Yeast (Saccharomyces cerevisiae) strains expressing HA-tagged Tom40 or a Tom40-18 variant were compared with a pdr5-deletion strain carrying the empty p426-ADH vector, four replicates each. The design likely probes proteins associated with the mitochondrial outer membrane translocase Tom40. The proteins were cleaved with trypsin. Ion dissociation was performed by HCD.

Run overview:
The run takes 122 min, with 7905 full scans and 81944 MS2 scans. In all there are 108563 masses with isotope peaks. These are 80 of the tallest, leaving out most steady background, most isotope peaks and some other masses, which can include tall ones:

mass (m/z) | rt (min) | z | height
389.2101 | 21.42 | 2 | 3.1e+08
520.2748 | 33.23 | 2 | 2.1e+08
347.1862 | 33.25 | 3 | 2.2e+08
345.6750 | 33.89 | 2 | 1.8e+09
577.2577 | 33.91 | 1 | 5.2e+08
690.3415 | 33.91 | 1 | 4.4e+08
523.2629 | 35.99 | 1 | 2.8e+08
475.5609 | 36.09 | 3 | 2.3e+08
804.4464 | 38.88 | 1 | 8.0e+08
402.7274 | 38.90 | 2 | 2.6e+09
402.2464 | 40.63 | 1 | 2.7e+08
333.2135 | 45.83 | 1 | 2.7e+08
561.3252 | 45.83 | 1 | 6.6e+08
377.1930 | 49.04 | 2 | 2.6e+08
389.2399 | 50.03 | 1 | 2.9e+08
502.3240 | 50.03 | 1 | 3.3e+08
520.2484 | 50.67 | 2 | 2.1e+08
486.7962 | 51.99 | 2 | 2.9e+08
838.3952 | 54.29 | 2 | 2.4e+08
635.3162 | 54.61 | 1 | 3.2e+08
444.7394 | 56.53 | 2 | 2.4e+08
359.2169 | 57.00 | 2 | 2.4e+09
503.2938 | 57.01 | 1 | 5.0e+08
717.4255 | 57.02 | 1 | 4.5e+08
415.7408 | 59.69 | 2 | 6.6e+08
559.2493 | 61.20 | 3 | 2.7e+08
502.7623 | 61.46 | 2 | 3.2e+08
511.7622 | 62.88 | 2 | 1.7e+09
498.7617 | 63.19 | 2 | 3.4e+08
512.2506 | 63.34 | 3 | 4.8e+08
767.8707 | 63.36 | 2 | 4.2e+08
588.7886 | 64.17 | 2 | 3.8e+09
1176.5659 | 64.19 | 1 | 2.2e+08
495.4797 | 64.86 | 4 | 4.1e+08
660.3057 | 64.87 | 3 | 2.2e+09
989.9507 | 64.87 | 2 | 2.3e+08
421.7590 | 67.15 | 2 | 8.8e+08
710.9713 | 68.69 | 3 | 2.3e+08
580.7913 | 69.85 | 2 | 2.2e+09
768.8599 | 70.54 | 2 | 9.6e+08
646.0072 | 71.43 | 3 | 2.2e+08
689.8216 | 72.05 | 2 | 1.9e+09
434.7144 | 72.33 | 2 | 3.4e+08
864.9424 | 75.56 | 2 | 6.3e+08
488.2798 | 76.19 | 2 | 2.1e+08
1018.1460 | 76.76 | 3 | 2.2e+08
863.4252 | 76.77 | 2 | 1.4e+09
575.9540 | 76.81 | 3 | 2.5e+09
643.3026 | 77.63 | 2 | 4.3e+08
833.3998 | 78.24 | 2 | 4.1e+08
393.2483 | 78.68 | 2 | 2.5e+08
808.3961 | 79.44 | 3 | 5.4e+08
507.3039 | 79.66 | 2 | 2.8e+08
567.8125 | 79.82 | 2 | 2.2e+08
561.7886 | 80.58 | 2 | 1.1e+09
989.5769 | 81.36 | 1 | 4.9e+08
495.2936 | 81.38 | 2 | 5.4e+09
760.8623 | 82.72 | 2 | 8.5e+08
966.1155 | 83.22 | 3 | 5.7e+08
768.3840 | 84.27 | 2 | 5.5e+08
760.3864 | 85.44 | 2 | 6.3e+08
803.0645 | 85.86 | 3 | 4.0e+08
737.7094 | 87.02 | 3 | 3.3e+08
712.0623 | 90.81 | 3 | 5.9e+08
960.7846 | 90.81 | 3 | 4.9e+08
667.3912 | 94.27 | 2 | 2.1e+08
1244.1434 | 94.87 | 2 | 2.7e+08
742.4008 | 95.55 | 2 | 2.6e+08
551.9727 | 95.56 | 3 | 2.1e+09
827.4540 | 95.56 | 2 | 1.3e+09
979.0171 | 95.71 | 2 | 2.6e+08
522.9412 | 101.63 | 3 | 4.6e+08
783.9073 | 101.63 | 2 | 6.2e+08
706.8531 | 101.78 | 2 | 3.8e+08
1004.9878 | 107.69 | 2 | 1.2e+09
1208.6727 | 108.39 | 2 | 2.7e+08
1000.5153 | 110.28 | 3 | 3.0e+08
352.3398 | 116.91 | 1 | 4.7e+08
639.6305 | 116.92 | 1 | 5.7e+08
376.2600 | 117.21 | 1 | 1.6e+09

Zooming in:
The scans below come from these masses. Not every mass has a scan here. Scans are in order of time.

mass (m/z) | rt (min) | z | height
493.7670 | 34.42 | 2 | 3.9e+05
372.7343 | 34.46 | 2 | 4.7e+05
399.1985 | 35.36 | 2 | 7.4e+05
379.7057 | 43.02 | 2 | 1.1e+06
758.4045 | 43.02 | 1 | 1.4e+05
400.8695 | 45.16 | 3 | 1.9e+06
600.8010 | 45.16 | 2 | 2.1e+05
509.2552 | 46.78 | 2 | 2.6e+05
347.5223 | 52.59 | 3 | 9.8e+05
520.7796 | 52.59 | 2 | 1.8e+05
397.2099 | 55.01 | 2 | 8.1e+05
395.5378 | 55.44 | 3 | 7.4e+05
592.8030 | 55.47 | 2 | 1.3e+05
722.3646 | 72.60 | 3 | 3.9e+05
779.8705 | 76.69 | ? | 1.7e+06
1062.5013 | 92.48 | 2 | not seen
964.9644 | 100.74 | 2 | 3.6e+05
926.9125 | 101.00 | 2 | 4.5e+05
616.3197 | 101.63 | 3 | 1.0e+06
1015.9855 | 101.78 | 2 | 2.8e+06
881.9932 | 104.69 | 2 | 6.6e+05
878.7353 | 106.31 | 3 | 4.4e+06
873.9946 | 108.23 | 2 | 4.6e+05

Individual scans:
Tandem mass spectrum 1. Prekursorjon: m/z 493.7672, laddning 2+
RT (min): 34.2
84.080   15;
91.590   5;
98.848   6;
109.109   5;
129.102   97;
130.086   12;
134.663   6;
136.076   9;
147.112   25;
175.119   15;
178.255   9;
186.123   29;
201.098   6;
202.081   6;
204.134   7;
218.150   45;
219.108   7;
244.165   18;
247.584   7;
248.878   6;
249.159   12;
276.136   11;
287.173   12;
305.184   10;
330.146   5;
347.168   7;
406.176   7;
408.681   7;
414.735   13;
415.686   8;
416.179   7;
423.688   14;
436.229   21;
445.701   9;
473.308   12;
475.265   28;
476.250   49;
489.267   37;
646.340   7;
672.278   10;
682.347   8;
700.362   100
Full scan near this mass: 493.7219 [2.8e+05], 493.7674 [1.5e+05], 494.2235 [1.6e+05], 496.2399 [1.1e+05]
Assignments: y7 at 700.362 | y1-18 at 129.102 | y5 at 489.267 | y2-18 at 186.123 | y1 at 147.112 | imm. K-17 at 84.080 | y8^2 at 414.735 | y1-17 at 130.086 | b3 at 287.173 | y3 at 305.184 | b7 at 682.347 | y2 at 204.134
Assignment: TGKPNPSTGK
Estimated confidence: 99%
Could also be: -

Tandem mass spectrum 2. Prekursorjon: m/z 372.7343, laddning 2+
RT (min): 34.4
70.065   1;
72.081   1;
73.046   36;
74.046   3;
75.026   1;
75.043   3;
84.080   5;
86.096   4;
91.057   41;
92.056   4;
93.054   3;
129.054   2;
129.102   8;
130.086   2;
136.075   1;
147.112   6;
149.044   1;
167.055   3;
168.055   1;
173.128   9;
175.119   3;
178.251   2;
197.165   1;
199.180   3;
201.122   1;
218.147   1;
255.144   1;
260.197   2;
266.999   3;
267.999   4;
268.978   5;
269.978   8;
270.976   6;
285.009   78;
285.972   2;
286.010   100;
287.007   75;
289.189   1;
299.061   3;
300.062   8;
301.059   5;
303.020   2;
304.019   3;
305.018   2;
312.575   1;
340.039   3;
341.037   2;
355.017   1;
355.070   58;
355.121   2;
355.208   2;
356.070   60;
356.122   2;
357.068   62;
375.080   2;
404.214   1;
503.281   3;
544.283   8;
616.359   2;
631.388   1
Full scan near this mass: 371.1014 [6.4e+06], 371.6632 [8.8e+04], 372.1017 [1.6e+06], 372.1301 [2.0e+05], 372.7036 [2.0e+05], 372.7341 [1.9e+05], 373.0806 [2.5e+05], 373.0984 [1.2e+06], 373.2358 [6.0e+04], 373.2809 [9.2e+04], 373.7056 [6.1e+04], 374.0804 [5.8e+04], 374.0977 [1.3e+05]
Assignments: y1-18 at 129.102 | y1 at 147.112 | imm. K-17 at 84.080 | imm. L/I at 86.096 | y5 at 503.281 | y1-17 at 130.086 | y6 at 616.359 | imm. V at 72.081 | y2 at 218.147 | y4 at 404.214 | y3 at 289.189 | y2-17 at 201.122
Assignment: KIVDAAK
Estimated confidence: 90%
Could also be: -

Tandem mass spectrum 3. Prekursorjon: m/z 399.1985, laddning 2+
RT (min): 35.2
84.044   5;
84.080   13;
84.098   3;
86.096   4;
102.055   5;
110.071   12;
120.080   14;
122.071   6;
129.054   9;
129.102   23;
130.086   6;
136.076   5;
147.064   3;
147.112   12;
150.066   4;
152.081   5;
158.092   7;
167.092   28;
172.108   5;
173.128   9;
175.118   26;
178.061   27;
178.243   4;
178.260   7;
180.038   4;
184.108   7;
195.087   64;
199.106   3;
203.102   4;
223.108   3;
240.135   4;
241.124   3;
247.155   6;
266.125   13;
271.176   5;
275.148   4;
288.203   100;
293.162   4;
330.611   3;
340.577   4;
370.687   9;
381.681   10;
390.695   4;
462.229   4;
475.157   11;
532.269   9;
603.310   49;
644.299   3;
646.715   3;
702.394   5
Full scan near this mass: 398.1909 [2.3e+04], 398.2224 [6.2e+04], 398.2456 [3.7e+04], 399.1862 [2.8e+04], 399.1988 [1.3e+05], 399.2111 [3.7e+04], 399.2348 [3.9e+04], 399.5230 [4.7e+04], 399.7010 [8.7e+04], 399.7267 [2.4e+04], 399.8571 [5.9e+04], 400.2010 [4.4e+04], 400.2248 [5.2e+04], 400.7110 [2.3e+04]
Assignments: y2 at 288.203 | b2 at 195.087 | y5 at 603.310 | a2 at 167.092 | y1 at 175.118 | b3 at 266.125 | imm. H at 110.071 | y4 at 532.269 | y6^2 at 370.687 | y1-17 at 158.092 | imm. E at 102.055 | y2-17 at 271.176 | imm. E-18 at 84.044 | imm. L/I at 86.096
Assignment: GHAEDLR
Estimated confidence: 99%
Could also be: -

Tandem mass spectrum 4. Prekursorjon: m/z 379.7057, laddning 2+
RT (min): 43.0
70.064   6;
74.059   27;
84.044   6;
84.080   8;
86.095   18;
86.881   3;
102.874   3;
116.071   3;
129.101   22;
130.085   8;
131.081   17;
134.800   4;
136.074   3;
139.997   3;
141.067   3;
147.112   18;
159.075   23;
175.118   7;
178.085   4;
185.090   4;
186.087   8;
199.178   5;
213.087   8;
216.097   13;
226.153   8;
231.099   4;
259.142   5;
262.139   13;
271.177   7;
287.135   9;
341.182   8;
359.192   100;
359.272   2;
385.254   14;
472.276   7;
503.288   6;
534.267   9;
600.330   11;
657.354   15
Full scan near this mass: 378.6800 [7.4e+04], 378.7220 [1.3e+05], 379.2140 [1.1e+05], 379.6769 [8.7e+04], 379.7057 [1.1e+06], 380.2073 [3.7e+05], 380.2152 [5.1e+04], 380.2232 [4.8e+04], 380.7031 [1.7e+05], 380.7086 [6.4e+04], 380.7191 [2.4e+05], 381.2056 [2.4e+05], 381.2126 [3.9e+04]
Assignments: y3 at 359.192 | a1 at 74.059 | b2 at 159.075 | y1-18 at 129.101 | y1 at 147.112 | imm. L/I at 86.095 | a2 at 131.081 | y7 at 657.354 | b3 at 216.097 | y2 at 262.139 | y6 at 600.330 | b4 at 287.135 | GGA internal at 186.087 | y3-18 at 341.182 | y1-17 at 130.085 | PD internal at 213.087 | imm. K-17 at 84.080 | y4 at 472.276 | imm. P at 70.064 | PD-28 internal at 185.090 | b2-18 at 141.067
Assignment: TGGAIPDK
Estimated confidence: 99%
Could also be: -

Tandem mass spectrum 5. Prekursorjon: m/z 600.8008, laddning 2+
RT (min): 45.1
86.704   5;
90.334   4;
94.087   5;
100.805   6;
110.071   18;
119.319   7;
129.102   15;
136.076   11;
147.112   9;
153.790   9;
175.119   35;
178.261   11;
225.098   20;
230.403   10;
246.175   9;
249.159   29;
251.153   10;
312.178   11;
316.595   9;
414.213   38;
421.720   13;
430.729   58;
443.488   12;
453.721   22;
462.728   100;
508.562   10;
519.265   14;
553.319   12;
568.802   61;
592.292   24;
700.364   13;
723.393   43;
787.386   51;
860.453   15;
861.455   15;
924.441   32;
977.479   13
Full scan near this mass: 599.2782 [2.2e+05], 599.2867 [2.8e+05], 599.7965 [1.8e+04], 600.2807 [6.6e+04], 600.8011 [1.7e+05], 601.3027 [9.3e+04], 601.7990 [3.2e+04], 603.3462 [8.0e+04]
Assignments: y8^2 at 462.728 | precursor-64^2 at 568.802 | y8-64^2 at 430.729 | y7 at 787.386 | y7-64 at 723.393 | b3 at 414.213 | y1 at 175.119 | y8 at 924.441 | a2 at 249.159 | precursor-17^2 at 592.292 | y8-18^2 at 453.721 | HS internal at 225.098 | imm. H at 110.071 | y8-64 isotope at 861.455 | y8-64 at 860.453 | y9^2 at 519.265 | y5 at 553.319 | imm. Y at 136.076 | y2 at 312.178
Assignment: YLHSM[+15.9949]GLAHR
Estimated confidence: 99%
Could also be: -

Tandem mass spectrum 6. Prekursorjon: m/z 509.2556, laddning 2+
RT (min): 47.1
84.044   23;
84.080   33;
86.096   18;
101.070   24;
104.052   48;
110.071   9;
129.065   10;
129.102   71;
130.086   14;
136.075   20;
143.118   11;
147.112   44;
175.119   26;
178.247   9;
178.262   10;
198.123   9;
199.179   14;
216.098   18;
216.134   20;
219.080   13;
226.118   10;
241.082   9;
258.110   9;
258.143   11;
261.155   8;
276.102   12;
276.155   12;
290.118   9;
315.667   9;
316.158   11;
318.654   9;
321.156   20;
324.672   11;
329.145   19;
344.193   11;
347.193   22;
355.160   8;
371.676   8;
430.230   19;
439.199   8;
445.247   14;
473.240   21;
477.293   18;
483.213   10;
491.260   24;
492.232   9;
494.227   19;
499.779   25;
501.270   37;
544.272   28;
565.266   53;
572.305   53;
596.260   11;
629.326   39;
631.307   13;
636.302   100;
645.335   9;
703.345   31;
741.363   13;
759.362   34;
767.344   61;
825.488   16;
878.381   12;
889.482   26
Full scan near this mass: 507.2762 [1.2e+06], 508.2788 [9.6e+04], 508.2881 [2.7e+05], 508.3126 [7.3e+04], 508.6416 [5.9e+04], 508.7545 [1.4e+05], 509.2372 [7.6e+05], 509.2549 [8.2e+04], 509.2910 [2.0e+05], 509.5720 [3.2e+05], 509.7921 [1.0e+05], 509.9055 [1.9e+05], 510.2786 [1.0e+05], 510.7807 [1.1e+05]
Assignments: y1-18 at 129.102 | imm. M at 104.052 | y1 at 147.112 | y6 at 629.326 | y5 at 501.270 | imm. K-17 at 84.080 | imm. Q at 101.070 | imm. E-18 at 84.044 | y4 at 430.230 | y1-17 at 130.086 | b2 at 219.080 | y2 at 276.155 | y2-18 at 258.143 | b3-64 at 226.118 | b3 at 290.118
Assignment: M[+15.9949]AAVQAPGEK
Estimated confidence: 99%
Could also be: -

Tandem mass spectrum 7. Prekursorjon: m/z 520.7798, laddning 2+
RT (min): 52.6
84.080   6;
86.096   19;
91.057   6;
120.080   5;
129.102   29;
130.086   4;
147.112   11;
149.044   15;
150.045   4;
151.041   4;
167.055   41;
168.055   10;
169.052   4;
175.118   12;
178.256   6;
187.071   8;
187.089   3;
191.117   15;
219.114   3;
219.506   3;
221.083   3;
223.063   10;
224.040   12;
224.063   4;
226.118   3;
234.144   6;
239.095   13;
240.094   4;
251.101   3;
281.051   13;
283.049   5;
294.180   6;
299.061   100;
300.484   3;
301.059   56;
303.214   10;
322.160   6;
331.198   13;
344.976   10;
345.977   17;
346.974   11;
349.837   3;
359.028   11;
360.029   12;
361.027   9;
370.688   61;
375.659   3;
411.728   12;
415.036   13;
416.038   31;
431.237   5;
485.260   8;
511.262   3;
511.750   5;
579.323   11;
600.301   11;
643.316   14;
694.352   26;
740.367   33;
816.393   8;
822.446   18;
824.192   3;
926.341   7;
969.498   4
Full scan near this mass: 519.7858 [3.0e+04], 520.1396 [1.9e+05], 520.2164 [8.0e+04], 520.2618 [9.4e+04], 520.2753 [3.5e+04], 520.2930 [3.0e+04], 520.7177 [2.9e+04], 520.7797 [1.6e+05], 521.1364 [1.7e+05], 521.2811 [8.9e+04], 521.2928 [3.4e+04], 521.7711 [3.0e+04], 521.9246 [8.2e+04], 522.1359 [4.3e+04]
Assignments: y5 at 694.352 | y6 at 822.446 | a2 at 191.117 | y6^2 at 411.728 | y1 at 175.118 | y4 at 579.323 | y2 at 303.214 | y7^2 at 485.260 | imm. K-17 at 84.080 | imm. F at 120.080 | b2 at 219.114
Assignment: AFKDFEKR
Estimated confidence: 90%
Could also be: -

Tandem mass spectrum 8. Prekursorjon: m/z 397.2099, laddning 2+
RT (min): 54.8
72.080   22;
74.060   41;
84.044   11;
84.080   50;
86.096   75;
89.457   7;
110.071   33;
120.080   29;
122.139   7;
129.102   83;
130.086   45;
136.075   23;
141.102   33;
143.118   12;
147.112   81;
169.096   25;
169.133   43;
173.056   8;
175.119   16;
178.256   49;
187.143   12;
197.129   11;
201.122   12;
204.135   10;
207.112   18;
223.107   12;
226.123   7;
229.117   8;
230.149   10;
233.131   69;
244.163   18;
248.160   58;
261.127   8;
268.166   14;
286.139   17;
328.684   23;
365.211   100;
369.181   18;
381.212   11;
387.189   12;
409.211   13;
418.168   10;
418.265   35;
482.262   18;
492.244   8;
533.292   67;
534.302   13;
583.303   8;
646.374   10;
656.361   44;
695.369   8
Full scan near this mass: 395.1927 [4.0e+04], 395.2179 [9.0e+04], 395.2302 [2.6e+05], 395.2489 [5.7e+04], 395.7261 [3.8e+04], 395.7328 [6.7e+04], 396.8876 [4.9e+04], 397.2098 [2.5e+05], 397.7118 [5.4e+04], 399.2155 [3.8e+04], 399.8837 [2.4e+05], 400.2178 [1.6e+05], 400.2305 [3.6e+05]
Assignments: precursor-64^2 at 365.211 | y1-18 at 129.102 | y1 at 147.112 | imm. L/I at 86.096 | a2 at 233.131 | y5 at 533.292 | y2 at 248.160 | imm. K-17 at 84.080 | y1-17 at 130.086 | imm. T at 74.060 | y4 at 418.265 | b5-64 at 482.262 | IDG internal at 286.139 | y4-17^2 at 201.122 | DGLT internal at 387.189 | b2-64 at 197.129 | y6 at 646.374 | y2-18 at 230.149 | b2 at 261.127 | b6-64 at 583.303
Assignment: M[+15.9949]IDGLTK
Estimated confidence: 98%
Could also be: -

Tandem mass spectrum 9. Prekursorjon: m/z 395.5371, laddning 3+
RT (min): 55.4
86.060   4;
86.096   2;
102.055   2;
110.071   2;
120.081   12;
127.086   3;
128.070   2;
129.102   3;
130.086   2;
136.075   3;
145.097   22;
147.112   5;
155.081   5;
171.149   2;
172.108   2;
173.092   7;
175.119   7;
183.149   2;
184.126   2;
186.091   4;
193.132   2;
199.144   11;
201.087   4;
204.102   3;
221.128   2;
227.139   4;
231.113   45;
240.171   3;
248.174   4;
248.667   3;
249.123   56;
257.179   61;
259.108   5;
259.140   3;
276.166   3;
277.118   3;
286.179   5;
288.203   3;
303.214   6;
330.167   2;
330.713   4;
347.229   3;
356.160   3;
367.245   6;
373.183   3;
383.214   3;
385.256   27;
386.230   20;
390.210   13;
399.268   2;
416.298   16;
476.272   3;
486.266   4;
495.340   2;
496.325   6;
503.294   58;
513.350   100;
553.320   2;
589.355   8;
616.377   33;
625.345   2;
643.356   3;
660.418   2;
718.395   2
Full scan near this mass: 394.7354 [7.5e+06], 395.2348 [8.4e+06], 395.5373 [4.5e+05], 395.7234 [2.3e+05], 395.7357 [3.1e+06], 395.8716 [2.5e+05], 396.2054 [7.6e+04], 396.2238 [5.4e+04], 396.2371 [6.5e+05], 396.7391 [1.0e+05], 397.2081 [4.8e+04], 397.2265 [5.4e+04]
Assignments: y1 at 175.119 | y3 at 383.214 | imm. Y at 136.075 | b2-18 at 259.140 | imm. L/I at 86.096 | y5 at 553.320 | imm. H at 110.071
Assignment: YLHSMGLAHR
Estimated confidence: 90%
Could also be: -

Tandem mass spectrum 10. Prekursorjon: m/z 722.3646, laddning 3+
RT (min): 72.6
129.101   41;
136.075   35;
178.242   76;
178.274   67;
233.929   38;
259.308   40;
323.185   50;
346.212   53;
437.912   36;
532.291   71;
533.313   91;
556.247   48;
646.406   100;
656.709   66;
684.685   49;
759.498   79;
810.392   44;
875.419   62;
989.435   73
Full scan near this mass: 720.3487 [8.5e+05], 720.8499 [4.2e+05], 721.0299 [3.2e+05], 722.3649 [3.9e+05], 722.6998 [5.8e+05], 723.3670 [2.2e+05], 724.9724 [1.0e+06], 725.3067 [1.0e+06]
Assignments: b6 at 646.406 | b5 at 533.313 | b7 at 759.498 | y4 at 532.291 | y7 at 875.419 | y3 at 346.212 | b3 at 323.185
Assignment: KGHPIIIC[+71.0371]NENDEVWAQK
Estimated confidence: 90%
Could also be: -

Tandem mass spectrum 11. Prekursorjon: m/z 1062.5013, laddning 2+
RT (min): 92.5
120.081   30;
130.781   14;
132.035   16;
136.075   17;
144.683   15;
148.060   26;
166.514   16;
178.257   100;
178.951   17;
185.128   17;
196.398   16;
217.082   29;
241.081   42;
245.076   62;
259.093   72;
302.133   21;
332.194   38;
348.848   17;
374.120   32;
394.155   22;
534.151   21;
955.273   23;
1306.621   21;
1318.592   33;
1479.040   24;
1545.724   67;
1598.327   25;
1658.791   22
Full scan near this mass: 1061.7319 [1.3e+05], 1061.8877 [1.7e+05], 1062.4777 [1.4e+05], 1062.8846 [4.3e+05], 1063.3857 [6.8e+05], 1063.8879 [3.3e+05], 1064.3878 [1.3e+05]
Assignments: y13 at 1545.724 | imm. F at 120.081 | y14 at 1658.791 | b3 at 394.155 | imm. Y at 136.075
Assignment: YTEAIDLDSTQSIYFSNR as its M+1 isotope
Estimated confidence: 60%
Could also be: -

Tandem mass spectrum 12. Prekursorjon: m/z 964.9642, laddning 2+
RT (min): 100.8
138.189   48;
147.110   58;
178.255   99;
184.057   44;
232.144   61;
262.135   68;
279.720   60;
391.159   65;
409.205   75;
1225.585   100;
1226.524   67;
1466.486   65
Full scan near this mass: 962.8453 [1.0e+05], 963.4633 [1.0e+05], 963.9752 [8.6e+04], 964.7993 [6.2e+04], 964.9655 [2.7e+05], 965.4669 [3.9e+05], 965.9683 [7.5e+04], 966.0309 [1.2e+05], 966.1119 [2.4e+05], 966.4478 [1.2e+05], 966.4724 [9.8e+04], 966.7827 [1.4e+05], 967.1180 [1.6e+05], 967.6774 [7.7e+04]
Assignments: y10 at 1225.585 | y3 at 409.205 | y2 at 262.135 | b3 at 391.159 | y1 at 147.110
Assignment: FENSIIM[+15.9949]GQGQWIFDK
Estimated confidence: 90%
Could also be: -

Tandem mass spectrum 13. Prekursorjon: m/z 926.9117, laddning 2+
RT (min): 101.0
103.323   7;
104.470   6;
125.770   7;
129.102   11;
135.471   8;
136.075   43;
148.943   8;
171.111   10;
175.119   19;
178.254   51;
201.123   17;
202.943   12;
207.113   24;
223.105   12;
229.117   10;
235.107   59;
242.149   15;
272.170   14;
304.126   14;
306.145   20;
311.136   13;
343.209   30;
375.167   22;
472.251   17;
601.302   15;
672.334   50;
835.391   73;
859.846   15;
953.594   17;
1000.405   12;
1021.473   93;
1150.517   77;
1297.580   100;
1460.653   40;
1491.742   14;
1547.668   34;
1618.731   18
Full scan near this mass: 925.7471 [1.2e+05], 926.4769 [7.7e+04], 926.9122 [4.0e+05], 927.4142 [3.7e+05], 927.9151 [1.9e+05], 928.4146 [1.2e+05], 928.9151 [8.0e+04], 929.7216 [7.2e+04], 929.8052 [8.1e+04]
Assignments: y10 at 1297.580 | y8 at 1021.473 | y9 at 1150.517 | y7 at 835.391 | b2 at 235.107 | y6 at 672.334 | imm. Y at 136.075 | y11 at 1460.653 | y12 at 1547.668 | y3 at 343.209 | a2 at 207.113 | b4-18 at 375.167 | b3 at 306.145 | y1 at 175.119 | y13 at 1618.731 | y4 at 472.251 | y5 at 601.302 | y2 at 272.170 | YF internal at 311.136 | b8-18 at 1000.405
Assignment: YAASYFEWYAEEAPR
Estimated confidence: 99%
Could also be: -

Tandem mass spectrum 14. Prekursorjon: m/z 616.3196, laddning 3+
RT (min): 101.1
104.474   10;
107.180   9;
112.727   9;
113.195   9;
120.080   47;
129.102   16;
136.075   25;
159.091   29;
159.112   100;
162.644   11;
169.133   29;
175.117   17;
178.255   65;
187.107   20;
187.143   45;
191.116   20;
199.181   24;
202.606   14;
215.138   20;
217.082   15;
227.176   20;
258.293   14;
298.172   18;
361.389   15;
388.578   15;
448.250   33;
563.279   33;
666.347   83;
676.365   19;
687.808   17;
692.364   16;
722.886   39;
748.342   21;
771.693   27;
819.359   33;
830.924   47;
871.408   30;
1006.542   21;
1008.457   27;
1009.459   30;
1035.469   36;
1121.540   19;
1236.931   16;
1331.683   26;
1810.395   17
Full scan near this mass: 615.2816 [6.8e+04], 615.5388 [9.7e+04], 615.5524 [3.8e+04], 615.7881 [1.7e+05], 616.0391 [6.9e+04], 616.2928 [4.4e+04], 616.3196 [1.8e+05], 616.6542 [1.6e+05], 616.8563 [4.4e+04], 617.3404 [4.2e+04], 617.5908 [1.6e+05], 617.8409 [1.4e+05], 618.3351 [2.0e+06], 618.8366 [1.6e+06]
Assignments: a2 at 159.112 | y11^2 at 666.347 | y14^2 at 830.924 | y12^2 at 722.886 | y8 isotope at 1009.459 | y7 at 871.408 | imm. W at 159.091 | y8 at 1008.457 | y11 at 1331.683 | b2 at 187.107 | y9 at 1121.540 | y1 at 175.117
Assignment: SVSELPILHQDWLN[-17.0265]GR
Estimated confidence: 25%
Could also be: SVSELPILHQ[-17.0265]DWLNGR - 15%
Same sequence; the site is what is uncertain.

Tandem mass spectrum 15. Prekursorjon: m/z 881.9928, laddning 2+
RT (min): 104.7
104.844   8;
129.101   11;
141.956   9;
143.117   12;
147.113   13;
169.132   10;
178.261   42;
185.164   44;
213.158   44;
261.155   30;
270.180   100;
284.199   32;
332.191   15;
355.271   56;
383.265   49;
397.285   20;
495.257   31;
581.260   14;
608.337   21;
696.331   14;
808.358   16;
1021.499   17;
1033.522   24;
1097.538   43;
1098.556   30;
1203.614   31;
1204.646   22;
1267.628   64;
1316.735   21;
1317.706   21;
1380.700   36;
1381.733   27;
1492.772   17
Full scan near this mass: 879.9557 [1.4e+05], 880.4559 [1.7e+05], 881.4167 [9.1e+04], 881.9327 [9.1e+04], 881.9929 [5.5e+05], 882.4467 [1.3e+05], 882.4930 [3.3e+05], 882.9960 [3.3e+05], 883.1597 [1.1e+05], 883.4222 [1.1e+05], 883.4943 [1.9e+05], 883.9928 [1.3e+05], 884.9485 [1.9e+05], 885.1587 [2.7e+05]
Assignments: b3 at 270.180 | y12 at 1267.628 | a4 at 355.271 | b4 at 383.265 | a2 at 185.164 | b2 at 213.158 | y10 at 1097.538 | y13 at 1380.700 | y4 at 495.257 | y2 at 261.155 | y10-64 at 1033.522 | y5 at 608.337 | y3 at 332.191 | y1 at 147.113 | y1-18 at 129.101
Assignment: VIGIIGLGDM[+15.9949]GLLYANK
Estimated confidence: 99%
Could also be: -

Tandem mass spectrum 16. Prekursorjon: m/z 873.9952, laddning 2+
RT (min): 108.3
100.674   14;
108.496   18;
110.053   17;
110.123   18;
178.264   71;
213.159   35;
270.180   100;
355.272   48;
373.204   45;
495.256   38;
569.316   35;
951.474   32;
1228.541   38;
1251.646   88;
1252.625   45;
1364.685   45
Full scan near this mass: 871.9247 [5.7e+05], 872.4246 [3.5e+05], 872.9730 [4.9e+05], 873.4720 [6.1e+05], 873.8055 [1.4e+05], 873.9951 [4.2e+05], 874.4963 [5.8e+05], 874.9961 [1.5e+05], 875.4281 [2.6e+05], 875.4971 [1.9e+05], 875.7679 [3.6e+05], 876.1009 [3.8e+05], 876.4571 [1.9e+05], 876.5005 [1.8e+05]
Relative to scan 15, the neutral mass is about 16.00 Da lighter. Recurring here: that scan's b2, b3 and y4. Moved by the same mass: that scan's y12 to 1251.646.
Assignments: b3 at 270.180 | y12 at 1251.646 | y4 at 495.256 | b2 at 213.159
Assignment: VIGIIGLGDMGLLYANK
Estimated confidence: 90%
Could also be: -

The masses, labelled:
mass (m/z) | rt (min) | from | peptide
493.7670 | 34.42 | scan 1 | TGKPNPSTGK
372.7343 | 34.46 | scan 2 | KIVDAAK
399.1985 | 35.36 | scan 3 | GHAEDLR
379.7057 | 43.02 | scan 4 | TGGAIPDK
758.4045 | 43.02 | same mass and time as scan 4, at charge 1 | TGGAIPDK
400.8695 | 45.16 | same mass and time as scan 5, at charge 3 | YLHSM[+15.9949]GLAHR
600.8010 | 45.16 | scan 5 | YLHSM[+15.9949]GLAHR
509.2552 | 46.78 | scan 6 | M[+15.9949]AAVQAPGEK
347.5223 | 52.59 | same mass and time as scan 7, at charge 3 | AFKDFEKR
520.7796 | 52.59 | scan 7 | AFKDFEKR
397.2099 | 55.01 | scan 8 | M[+15.9949]IDGLTK
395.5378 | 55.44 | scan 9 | YLHSMGLAHR
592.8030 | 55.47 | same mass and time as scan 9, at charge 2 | YLHSMGLAHR
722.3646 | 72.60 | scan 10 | KGHPIIIC[+71.0371]NENDEVWAQK
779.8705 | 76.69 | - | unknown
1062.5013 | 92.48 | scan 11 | YTEAIDLDSTQSIYFSNR as its M+1 isotope (uncertain)
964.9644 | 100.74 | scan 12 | FENSIIM[+15.9949]GQGQWIFDK
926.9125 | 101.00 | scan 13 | YAASYFEWYAEEAPR
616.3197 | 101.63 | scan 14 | SVSELPILHQDWLN[-17.0265]GR (only a guess)
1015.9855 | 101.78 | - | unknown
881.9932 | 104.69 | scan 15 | VIGIIGLGDM[+15.9949]GLLYANK
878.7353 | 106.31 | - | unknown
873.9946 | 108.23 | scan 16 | VIGIIGLGDMGLLYANK